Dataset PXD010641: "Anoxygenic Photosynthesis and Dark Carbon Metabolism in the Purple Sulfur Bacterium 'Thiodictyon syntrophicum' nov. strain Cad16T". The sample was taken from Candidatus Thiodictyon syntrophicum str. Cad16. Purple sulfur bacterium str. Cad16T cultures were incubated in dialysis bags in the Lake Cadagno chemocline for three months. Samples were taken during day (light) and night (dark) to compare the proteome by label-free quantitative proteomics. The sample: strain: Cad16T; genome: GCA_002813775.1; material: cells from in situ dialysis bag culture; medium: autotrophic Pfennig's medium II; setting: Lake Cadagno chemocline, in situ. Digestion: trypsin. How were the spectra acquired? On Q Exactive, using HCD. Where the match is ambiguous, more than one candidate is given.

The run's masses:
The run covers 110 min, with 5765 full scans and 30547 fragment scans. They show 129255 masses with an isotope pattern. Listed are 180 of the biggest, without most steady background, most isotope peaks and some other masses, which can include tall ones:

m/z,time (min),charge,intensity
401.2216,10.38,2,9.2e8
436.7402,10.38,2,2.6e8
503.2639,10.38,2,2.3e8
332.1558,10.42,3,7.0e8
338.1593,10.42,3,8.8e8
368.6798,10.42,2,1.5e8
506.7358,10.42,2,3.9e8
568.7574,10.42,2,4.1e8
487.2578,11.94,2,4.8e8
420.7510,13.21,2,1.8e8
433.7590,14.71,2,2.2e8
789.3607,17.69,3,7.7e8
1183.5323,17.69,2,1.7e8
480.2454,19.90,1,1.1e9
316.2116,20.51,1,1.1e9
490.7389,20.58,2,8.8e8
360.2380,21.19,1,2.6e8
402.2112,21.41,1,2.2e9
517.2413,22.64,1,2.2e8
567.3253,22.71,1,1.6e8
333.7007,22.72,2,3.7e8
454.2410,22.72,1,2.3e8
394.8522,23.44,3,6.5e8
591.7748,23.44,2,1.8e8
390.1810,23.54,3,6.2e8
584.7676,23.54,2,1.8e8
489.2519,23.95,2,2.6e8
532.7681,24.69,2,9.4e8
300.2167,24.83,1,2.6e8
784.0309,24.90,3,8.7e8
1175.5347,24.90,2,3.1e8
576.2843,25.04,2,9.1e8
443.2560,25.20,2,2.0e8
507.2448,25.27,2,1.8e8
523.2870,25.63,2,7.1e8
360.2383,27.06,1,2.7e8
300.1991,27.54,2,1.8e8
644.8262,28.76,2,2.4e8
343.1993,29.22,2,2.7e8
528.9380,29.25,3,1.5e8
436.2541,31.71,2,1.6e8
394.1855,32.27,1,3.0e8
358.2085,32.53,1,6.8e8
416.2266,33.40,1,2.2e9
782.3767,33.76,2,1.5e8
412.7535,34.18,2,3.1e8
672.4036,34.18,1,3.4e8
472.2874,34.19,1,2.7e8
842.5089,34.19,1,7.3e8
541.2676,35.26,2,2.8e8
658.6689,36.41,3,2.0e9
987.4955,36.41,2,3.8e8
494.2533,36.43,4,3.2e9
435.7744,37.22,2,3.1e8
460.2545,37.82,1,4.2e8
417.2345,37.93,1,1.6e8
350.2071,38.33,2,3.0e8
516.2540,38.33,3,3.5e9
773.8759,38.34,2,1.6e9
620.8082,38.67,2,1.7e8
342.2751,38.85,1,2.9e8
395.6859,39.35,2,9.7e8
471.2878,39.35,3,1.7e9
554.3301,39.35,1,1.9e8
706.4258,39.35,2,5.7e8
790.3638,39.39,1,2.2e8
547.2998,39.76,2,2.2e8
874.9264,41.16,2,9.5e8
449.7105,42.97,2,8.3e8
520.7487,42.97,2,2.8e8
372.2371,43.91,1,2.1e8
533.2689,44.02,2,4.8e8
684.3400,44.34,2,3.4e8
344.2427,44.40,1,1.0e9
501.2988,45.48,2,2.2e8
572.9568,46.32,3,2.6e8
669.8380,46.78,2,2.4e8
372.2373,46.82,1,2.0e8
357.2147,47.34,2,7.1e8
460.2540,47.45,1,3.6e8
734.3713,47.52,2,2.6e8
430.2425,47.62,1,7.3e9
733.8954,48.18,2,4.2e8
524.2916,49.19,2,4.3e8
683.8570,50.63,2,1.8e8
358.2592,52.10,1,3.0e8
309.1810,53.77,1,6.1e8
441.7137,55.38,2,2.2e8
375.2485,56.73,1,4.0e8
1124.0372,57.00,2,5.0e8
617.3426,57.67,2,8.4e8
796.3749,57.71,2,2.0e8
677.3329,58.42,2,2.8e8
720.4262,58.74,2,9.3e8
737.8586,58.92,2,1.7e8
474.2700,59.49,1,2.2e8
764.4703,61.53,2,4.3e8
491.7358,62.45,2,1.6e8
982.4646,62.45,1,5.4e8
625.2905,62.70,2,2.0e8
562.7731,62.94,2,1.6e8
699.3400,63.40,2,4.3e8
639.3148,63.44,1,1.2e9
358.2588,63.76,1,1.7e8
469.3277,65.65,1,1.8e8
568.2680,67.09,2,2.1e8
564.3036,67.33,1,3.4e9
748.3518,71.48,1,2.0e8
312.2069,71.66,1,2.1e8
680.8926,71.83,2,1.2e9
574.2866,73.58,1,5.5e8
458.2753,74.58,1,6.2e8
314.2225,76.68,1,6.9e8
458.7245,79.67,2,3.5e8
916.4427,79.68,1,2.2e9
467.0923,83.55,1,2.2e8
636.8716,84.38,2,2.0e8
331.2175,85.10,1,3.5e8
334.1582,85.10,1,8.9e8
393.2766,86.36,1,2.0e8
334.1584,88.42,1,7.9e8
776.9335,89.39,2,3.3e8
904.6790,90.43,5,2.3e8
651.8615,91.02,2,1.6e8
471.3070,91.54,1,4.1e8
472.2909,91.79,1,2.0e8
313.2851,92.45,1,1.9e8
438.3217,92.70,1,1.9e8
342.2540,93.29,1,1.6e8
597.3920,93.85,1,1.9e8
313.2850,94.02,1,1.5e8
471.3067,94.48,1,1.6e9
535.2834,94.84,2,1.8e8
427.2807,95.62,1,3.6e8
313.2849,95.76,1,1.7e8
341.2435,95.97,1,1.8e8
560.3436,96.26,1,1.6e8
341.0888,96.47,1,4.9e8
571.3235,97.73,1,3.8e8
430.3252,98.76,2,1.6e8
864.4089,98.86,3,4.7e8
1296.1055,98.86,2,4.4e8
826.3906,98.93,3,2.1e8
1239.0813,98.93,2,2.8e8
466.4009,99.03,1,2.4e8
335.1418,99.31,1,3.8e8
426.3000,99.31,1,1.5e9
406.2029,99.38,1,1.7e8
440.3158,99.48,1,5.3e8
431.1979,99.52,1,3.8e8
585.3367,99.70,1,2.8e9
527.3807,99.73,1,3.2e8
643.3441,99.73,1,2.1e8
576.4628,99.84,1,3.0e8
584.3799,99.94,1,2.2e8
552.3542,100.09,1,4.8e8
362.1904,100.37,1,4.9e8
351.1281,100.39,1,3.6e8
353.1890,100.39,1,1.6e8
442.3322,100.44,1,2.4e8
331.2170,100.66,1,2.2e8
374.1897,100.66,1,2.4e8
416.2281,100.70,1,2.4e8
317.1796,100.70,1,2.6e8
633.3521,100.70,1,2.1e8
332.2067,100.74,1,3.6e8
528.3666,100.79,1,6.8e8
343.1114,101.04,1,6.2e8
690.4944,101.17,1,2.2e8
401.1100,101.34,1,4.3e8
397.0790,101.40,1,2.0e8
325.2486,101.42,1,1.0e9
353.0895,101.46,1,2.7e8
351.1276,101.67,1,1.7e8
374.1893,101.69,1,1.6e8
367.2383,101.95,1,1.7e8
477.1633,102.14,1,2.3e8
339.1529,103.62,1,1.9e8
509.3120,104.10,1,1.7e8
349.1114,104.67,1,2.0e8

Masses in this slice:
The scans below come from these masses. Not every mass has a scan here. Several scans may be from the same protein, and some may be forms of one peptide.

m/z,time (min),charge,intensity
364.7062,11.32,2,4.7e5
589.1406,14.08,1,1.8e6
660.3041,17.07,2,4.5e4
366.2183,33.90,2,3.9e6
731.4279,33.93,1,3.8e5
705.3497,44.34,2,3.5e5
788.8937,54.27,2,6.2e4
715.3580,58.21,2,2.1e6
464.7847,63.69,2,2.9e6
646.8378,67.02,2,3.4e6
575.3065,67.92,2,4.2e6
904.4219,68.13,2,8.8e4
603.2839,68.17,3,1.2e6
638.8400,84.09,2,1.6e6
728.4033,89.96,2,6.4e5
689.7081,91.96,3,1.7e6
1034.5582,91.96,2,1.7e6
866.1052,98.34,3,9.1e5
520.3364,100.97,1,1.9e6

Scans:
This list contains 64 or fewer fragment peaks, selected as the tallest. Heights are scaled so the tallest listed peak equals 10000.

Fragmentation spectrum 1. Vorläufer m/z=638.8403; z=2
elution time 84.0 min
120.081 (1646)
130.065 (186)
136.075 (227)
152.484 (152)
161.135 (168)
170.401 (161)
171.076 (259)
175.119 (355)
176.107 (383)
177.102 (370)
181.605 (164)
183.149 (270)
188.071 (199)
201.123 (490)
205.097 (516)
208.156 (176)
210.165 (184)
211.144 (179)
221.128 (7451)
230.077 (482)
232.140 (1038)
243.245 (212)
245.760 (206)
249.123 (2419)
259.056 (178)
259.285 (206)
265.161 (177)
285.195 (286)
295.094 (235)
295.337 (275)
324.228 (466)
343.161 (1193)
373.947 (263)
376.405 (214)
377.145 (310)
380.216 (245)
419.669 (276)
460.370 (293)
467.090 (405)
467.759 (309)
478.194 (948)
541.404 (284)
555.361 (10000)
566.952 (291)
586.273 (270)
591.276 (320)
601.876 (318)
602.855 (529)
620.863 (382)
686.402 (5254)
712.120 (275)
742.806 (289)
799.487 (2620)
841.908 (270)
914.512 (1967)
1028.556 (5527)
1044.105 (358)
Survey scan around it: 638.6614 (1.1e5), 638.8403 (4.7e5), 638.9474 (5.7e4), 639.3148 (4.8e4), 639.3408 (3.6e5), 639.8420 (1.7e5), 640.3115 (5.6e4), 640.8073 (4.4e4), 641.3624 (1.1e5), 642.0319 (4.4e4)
Top hit: TFNDLMPLIGR
Estimated confidence: 0.99
Alternatives: none in contention
What each peak is: 555.361 y5, 221.128 a2, 1028.556 y9, 686.402 y6, 799.487 y7, 249.123 b2, 914.512 y8, 120.081 imm F, 343.161 int. NDL, 232.140 y2, 478.194 b4, 230.077 int. ND, 324.228 int. PLI, 175.119 y1, 591.276 b5, 377.145 int. FND, 183.149 int. PL-28, 211.144 int. PL

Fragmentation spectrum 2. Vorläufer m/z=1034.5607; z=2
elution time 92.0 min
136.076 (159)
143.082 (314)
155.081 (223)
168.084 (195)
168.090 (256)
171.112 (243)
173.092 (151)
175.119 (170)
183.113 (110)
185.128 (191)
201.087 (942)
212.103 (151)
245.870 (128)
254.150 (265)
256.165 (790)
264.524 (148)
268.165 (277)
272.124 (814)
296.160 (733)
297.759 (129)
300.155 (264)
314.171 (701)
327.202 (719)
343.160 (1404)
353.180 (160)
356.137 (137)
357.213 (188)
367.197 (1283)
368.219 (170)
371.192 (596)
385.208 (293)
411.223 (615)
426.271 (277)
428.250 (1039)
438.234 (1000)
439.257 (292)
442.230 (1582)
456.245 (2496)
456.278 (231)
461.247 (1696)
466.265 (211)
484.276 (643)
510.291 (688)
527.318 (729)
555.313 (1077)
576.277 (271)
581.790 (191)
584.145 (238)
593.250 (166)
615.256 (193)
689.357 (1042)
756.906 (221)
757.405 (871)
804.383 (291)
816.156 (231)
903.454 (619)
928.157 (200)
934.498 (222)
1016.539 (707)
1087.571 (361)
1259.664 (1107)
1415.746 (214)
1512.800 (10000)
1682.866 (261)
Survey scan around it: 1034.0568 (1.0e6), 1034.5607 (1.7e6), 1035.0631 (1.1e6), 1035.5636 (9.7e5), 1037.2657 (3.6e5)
Top hit: EALAAVPGVTAALVDLDGGTAR selected as M+1
Estimated confidence: 0.99
Alternatives: none in contention
What each peak is: 1512.800 y16, 456.245 b5, 461.247 y5, 343.160 int. LDGG, 367.197 b4-18, 1259.664 y13, 555.313 b6, 689.357 y7, 428.250 a5, 438.234 b5-18, 201.087 b2, 757.405 y16^2+ 13C, 256.165 int. ALA, 296.160 b3-18, 527.318 a6, 327.202 int. ALAA, 1016.539 y10, 314.171 b3, 903.454 y9, 1087.571 y11, 143.082 int. AA, 385.208 b4, 804.383 y8, 268.165 int. AVP, 576.277 y6, 254.150 int. VPG, 171.112 int. AV, 155.081 int. PG, 756.906 y16^2+, 1415.746 y15, 185.128 int. AL, 357.213 a4, 175.119 y1, 173.092 a2

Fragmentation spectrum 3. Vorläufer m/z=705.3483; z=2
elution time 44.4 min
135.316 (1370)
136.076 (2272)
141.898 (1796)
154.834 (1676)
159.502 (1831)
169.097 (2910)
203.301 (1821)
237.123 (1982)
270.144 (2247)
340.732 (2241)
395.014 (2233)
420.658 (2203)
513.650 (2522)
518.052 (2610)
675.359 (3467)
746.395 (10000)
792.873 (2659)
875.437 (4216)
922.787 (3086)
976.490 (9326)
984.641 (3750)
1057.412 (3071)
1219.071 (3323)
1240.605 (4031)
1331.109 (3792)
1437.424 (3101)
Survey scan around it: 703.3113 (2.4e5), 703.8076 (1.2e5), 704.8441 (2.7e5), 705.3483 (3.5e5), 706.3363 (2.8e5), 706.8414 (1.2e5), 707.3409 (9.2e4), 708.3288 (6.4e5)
Top hit: APTYTEAAGAAVMR selected as M+1
Estimated confidence: 0.90
Alternatives: none in contention
What each peak is: 746.395 y8, 976.490 y10, 875.437 y9, 1240.605 y12, 675.359 y7, 169.097 b2, 136.076 imm Y, 270.144 b3

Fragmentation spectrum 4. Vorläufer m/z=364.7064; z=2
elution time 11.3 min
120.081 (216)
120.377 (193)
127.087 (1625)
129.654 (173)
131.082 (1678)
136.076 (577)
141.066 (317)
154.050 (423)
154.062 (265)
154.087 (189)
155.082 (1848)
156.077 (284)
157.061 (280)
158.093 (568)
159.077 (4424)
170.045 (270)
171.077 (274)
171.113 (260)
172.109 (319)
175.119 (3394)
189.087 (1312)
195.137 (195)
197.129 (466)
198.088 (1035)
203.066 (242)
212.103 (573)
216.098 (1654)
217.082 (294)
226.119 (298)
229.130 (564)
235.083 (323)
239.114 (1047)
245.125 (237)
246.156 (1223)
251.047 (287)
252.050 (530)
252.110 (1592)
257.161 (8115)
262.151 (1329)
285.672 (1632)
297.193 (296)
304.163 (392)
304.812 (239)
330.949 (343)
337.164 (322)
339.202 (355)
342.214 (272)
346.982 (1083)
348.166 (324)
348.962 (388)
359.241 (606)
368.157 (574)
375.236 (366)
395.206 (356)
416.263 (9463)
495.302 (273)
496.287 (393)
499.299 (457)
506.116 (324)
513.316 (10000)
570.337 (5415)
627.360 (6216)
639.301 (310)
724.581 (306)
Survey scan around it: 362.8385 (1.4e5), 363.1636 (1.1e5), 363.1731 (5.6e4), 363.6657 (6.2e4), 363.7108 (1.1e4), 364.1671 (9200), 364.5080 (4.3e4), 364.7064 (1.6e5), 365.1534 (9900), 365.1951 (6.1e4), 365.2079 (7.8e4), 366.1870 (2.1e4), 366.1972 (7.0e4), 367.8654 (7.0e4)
Top hit: TGGPGLAR
Estimated confidence: 0.99
Alternatives: none in contention
What each peak is: 513.316 y5, 416.263 y4, 257.161 y5^2+, 627.360 y7, 570.337 y6, 159.077 b2, 175.119 y1, 155.082 int. GP, 131.082 a2, 216.098 b3, 285.672 y6^2+, 127.087 int. GP-28, 246.156 y2, 198.088 b3-18, 359.241 y3, 212.103 int. GGP, 158.093 y1-17, 229.130 y2-17, 496.287 y5-17, 339.202 int. PGLA, 141.066 b2-18, 342.214 y3-17, 171.113 int. GL

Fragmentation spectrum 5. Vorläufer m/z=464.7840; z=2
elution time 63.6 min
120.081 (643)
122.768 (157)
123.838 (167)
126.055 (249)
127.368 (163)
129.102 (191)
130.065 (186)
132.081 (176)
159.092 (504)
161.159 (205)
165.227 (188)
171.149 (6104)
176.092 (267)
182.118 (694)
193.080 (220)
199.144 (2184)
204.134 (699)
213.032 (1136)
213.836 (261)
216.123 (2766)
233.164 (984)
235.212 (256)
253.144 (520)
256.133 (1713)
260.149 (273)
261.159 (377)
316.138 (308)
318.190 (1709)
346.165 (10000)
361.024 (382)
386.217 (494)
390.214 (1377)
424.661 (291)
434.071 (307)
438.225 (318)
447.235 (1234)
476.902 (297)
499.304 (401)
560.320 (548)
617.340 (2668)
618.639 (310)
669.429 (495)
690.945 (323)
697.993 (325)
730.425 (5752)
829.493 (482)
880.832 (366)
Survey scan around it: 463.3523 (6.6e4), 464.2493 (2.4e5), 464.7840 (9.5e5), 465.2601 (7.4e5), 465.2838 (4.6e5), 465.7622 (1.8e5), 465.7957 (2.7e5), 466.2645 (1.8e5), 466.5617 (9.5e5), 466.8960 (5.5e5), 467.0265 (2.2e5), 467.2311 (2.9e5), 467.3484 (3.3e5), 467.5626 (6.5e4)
Top hit: VVLGLGWGK
Estimated confidence: 0.99
Alternatives: none in contention
What each peak is: 171.149 a2, 730.425 y7, 617.340 y6, 199.144 b2, 390.214 y3, 447.235 y4, 204.134 y2, 560.320 y5, 159.092 imm W, 829.493 y8, 129.102 y1-18

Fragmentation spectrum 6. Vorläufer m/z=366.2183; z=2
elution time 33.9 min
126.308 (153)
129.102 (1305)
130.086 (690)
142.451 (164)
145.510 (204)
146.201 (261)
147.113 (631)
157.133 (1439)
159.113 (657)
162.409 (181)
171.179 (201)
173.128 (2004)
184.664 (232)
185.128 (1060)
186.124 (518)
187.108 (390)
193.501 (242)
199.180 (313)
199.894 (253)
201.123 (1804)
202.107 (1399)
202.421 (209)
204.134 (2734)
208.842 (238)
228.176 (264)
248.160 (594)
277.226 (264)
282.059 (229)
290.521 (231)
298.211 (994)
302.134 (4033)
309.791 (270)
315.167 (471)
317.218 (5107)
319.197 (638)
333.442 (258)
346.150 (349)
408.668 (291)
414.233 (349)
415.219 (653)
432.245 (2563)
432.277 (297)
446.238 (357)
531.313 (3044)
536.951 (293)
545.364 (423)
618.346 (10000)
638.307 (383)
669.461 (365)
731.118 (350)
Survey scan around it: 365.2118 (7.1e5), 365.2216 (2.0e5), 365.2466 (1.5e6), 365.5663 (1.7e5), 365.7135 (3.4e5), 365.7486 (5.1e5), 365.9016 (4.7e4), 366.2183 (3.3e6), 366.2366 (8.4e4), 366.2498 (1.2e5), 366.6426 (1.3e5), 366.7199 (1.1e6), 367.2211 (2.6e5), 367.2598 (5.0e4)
Top hit: ISVDLGK
Estimated confidence: 0.99
Alternatives: none in contention
What each peak is: 618.346 y6, 317.218 y3, 302.134 int. SVD, 531.313 y5, 204.134 y2, 432.245 y4, 173.128 a2, 201.123 b2, 129.102 y1-18, 130.086 y1-17, 415.219 b4, 147.113 y1, 186.124 y2-18, 187.108 y2-17, 414.233 y4-18

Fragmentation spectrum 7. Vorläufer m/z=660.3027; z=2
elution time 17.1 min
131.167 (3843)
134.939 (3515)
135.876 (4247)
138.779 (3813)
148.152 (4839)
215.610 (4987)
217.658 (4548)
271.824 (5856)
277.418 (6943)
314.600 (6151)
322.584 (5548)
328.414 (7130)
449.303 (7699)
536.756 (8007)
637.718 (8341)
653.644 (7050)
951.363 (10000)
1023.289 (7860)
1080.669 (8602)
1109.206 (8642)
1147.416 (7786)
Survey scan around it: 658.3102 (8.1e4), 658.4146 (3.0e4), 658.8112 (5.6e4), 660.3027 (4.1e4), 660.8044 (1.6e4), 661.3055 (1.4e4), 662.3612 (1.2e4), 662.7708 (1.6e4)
Top hit: not identified

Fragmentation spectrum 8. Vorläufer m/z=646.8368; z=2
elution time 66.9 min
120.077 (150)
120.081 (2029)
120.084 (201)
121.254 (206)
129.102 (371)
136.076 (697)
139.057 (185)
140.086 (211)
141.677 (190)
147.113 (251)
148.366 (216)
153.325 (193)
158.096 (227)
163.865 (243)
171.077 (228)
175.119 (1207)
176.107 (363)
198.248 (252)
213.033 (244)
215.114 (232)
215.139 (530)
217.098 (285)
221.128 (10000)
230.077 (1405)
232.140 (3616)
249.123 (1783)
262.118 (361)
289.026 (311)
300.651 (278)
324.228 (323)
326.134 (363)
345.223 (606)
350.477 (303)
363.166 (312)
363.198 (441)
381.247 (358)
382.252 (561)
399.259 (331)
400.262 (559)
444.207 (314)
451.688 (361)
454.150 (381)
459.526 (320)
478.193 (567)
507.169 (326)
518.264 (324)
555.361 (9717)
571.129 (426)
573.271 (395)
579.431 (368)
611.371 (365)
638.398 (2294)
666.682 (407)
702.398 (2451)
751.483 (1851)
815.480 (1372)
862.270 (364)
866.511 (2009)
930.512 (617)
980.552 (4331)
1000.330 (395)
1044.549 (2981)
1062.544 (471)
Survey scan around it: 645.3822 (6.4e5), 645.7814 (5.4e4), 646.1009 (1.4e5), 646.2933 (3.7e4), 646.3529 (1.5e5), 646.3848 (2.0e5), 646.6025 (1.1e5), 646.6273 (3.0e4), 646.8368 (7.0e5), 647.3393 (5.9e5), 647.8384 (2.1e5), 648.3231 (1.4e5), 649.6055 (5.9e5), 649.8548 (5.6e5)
Relative to scan 1, the neutral mass is about 15.99 Da heavier. The peaks in common include that scan's b2, b4, y1, y2 and y5. Shifted by that mass: that scan's y6 to 702.398, y7 to 815.480, y8 to 930.512, y9 to 1044.549.
Top hit: TFNDLM(ox)PLIGR
Estimated confidence: 0.99
Alternatives: none in contention
What each peak is: 221.128 a2, 555.361 y5, 980.552 y9-64, 232.140 y2, 1044.549 y9, 702.398 y6, 638.398 y6-64, 120.081 imm F, 866.511 y8-64, 751.483 y7-64, 249.123 b2, 230.077 int. ND, 815.480 y7, 175.119 y1, 930.512 y8, 345.223 y3, 478.193 b4, 573.271 b5-18, 262.118 int. FN, 381.247 int. PLIG, 324.228 int. PLI, 363.166 b3, 215.114 y2-17

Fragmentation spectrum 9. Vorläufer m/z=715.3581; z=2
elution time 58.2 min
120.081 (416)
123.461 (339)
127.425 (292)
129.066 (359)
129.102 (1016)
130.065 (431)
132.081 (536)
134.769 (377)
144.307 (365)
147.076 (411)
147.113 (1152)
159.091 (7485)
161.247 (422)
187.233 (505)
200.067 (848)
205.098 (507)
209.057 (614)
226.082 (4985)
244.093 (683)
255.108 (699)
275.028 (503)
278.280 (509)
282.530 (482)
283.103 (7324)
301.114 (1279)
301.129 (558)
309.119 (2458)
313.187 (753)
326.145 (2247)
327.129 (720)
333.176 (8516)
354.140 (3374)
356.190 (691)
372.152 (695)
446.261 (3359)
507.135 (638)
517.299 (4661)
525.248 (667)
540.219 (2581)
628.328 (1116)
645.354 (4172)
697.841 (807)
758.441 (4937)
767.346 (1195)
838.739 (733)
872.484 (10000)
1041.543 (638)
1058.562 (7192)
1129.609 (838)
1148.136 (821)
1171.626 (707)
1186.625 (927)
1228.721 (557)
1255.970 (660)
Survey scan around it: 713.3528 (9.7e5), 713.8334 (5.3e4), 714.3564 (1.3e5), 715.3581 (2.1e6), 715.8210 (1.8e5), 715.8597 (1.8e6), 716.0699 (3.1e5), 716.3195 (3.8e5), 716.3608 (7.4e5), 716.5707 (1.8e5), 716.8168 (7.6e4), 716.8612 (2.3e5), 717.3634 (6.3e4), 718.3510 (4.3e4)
Top hit: ENGAWNLQAIGEK
Estimated confidence: 0.99
Alternatives: none in contention
What each peak is: 872.484 y8, 333.176 y3, 159.091 imm W, 283.103 b3-18, 1058.562 y9, 226.082 b2-18, 758.441 y7, 517.299 y5, 645.354 y6, 354.140 b4-18, 446.261 y4, 540.219 b5-18, 301.114 b3, 767.346 b7-18, 147.113 y1, 628.328 y6-17, 129.102 y1-18, 1186.625 y11, 1129.609 y10, 313.187 int. LQA, 372.152 b4, 356.190 int. NLQ, 244.093 b2, 1041.543 y9-17, 301.129 int. WN, 129.066 int. GA

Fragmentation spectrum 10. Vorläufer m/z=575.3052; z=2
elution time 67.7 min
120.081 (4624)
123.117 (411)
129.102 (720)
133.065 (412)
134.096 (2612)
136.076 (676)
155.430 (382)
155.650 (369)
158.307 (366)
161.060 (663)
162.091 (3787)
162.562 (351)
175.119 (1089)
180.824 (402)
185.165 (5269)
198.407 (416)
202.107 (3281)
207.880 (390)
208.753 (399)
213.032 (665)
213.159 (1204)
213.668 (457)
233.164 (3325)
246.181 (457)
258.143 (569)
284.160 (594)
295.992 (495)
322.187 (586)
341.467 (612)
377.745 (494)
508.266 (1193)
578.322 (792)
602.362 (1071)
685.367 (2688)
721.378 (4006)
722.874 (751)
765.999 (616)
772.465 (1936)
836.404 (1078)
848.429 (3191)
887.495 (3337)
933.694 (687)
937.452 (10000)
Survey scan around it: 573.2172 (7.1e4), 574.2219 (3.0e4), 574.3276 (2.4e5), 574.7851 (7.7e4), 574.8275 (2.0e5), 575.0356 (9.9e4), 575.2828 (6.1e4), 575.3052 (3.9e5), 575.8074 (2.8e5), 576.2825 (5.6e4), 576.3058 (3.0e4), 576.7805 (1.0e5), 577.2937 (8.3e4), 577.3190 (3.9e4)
Top hit: VLTDNVWFR
Estimated confidence: 0.99
Alternatives: none in contention
What each peak is: 937.452 y7, 185.165 a2, 120.081 imm F, 721.378 y5, 213.159 b2, 508.266 y3, 175.119 y1, 836.404 y6, 322.187 y2

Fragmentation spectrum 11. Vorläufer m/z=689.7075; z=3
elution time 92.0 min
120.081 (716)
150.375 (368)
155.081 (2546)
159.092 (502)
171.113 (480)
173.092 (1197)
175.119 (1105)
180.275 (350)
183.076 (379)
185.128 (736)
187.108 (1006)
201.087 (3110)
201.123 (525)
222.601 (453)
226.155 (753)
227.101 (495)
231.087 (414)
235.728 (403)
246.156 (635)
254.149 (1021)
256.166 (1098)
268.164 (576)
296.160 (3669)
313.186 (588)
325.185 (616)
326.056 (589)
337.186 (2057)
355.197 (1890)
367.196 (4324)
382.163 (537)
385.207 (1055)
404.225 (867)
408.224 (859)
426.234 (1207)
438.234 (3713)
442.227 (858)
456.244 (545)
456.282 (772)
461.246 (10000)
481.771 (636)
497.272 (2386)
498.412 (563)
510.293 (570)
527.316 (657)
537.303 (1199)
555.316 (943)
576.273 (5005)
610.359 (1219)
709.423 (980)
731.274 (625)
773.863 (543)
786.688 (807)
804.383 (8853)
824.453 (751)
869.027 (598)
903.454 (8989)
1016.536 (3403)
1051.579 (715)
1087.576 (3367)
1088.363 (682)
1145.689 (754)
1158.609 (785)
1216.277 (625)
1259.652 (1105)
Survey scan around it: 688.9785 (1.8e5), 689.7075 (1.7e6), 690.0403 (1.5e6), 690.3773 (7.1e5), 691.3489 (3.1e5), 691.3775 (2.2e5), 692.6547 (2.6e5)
Top hit: EALAAVPGVTAALVDLDGGTAR
Estimated confidence: 0.99
Alternatives: none in contention
What each peak is: 461.246 y5, 903.454 y9, 804.383 y8, 576.273 y6, 367.196 b4-18, 438.234 b5-18, 296.160 b3-18, 1016.536 y10, 1087.576 y11, 201.087 b2, 155.081 int. PG, 497.272 int. PGVTAA, 355.197 int. PGVT, 426.234 int. PGVTA, 537.303 b6-18, 173.092 a2, 175.119 y1, 1259.652 y13, 256.166 int. ALA, 385.207 b4, 254.149 int. VPG, 555.316 b6, 404.225 y4, 1158.609 y12, 185.128 int. AL, 1051.579 b12, 527.316 a6, 246.156 y2, 325.185 int. AVPG, 268.164 int. AVP, 456.244 b5, 201.123 int. VT, 171.113 int. AV, 183.076 b2-18

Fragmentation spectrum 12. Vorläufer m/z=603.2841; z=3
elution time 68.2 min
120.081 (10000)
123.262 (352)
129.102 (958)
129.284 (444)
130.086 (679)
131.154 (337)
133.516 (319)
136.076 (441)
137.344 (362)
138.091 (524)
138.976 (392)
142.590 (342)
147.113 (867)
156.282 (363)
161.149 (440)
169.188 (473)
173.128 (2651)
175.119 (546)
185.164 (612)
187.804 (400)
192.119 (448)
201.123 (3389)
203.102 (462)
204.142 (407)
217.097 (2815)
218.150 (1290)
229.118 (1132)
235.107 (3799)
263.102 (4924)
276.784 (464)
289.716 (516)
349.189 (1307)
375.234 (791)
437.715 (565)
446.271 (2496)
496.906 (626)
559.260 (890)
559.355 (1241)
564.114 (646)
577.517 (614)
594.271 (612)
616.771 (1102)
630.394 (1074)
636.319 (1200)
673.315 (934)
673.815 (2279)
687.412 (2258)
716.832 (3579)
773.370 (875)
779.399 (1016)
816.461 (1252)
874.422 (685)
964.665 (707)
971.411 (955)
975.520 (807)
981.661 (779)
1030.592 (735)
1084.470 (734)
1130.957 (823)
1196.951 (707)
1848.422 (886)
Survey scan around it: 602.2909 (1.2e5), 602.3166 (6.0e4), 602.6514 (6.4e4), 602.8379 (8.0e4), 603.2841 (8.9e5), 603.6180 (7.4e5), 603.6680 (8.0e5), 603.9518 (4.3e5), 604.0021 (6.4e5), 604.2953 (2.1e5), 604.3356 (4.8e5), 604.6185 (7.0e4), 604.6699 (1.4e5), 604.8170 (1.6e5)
Top hit: FDLSLDGADHTGMVMAK
Estimated confidence: 0.99
Alternatives: none in contention
What each peak is: 120.081 imm F, 263.102 b2, 235.107 a2, 716.832 y14^2+, 201.123 y2-17, 349.189 y3, 218.150 y2, 636.319 y6, 229.118 int. DL, 616.771 y12^2+, 129.102 y1-18, 673.315 y13^2+, 559.260 y11^2+, 773.370 y15^2+, 147.113 y1, 874.422 y8, 130.086 y1-17, 437.715 y8^2+

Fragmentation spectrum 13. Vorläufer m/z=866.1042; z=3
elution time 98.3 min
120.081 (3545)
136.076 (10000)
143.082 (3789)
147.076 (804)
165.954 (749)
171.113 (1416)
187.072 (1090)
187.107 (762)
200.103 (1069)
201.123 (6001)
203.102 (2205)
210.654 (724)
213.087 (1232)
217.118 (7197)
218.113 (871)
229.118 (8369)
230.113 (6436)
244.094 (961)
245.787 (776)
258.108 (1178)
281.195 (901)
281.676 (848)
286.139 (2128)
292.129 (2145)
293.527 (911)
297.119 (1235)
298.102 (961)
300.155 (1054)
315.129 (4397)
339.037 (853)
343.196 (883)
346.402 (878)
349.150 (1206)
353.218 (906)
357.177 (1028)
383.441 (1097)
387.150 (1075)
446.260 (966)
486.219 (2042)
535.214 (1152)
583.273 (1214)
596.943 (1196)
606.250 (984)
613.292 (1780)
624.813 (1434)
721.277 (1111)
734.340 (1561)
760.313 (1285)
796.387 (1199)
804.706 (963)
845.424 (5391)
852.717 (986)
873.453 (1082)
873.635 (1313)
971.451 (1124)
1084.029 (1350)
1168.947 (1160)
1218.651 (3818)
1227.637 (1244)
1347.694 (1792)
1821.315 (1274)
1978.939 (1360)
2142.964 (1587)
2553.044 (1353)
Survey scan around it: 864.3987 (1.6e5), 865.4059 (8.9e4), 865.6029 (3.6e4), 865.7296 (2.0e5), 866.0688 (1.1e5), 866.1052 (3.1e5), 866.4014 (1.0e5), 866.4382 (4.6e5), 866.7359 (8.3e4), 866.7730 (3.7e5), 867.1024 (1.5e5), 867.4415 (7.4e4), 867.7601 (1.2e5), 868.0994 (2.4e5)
Top hit: VEGEAAAADLIHAVVDAGYQADLVAAG
Estimated confidence: 0.90
Alternatives: none in contention
What each peak is: 136.076 imm Y, 229.118 b2, 201.123 a2, 845.424 b18^2+, 315.129 int. QAD, 292.129 int. AGY, 286.139 b3, 486.219 b5, 1347.694 b14, 624.813 b13^2+, 349.150 int. GYQ, 258.108 int. GEA, 387.150 int. EGEA, 200.103 y3-18, 300.155 int. ADL, 244.094 int. DAG, 218.113 y3, 147.076 y2

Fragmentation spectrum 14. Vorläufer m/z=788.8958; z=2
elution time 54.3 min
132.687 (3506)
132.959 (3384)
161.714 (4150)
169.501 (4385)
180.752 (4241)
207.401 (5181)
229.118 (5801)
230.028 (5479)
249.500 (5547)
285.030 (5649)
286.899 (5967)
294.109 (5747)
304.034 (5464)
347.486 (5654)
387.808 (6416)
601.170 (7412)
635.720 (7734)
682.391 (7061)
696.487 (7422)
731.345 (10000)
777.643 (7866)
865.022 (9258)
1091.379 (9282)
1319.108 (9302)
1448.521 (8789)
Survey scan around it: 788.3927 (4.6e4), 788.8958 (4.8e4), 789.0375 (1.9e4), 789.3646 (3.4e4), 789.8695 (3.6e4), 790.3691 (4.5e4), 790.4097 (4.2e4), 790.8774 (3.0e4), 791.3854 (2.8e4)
Top hit: no reliable match

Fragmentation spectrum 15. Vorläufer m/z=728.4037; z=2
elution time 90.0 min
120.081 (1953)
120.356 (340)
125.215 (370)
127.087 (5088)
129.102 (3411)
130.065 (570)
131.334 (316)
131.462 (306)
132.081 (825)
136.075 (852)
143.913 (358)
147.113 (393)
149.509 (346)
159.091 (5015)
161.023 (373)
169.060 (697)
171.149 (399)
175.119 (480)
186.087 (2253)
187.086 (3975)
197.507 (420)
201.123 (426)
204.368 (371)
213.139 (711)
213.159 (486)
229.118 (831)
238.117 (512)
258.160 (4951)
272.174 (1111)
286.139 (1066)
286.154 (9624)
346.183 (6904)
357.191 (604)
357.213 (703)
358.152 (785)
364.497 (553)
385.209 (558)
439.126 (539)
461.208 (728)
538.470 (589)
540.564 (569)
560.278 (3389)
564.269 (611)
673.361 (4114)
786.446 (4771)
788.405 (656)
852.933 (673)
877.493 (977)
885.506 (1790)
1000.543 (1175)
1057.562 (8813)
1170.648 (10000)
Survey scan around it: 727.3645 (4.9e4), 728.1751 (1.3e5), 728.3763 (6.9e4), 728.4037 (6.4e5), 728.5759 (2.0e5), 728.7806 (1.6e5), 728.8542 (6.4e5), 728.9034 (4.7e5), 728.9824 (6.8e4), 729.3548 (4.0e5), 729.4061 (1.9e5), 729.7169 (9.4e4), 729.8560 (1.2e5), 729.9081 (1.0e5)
Top hit: VWLGDVLIVDGGGR
Estimated confidence: 0.99
Alternatives: none in contention
What each peak is: 1170.648 y12, 286.154 b2, 1057.562 y11, 346.183 y4, 159.091 imm W, 258.160 a2, 786.446 y8, 673.361 y7, 560.278 y6, 885.506 y9, 1000.543 y10, 286.139 int. LGD, 461.208 y5, 357.191 int. WLG, 385.209 y8-17^2+, 213.159 int. VL, 175.119 y1

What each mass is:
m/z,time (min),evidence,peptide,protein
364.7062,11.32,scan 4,TGGPGLAR,Tellurium resistance protein terZ (A0A2K8U485)
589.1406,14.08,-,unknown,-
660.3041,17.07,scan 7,unknown,-
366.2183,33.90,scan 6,ISVDLGK,Tellurium resistance protein terZ (A0A2K8U485)
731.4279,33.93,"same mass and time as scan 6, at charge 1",ISVDLGK,Tellurium resistance protein terZ (A0A2K8U485)
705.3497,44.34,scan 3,APTYTEAAGAAVMR selected as M+1,argJ
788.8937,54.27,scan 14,unknown,-
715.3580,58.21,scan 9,ENGAWNLQAIGEK,Tellurium resistance protein terZ (A0A2K8U485)
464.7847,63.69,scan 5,VVLGLGWGK,Tellurium resistance protein terZ (A0A2K8U485)
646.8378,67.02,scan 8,TFNDLM(ox)PLIGR,Tellurium resistance protein terZ (A0A2K8U485)
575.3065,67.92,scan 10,VLTDNVWFR,Tellurium resistance protein terZ (A0A2K8U485)
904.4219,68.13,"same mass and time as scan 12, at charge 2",FDLSLDGADHTGMVMAK,Tellurium resistance protein terZ (A0A2K8U485)
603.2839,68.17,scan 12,FDLSLDGADHTGMVMAK,Tellurium resistance protein terZ (A0A2K8U485)
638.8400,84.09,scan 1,TFNDLMPLIGR,Tellurium resistance protein terZ (A0A2K8U485)
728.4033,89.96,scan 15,VWLGDVLIVDGGGR,argJ
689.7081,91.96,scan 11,EALAAVPGVTAALVDLDGGTAR,Heavy metal-binding protein (A0A2K8UA55)
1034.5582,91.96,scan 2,EALAAVPGVTAALVDLDGGTAR selected as M+1,Heavy metal-binding protein (A0A2K8UA55)
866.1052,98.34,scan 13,VEGEAAAADLIHAVVDAGYQADLVAAG,Heavy metal-binding protein (A0A2K8UA55)
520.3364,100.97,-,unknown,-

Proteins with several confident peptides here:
- Scans 1, 4, 5, 6, 8, 9, 10 and 12: 7 peptides of Tellurium resistance protein terZ (THSYN_05195, A0A2K8U485, Candidatus Thiodictyon). These scans cover residues 16-32, 59-67, 94-100, 142-158, 162-174 and 179-189 of its 191 residues.
- Scans 2, 11 and 13: 2 peptides of Heavy metal-binding protein (THSYN_16845, A0A2K8UA55, Candidatus Thiodictyon). These scans cover residues 21-69 of its 69 residues.
- Scans 3 and 15: 2 peptides of Arginine biosynthesis bifunctional protein ArgJ (argJ, A0A2K8U3J3, Candidatus Thiodictyon). These scans cover residues 340-367 of its 404 residues.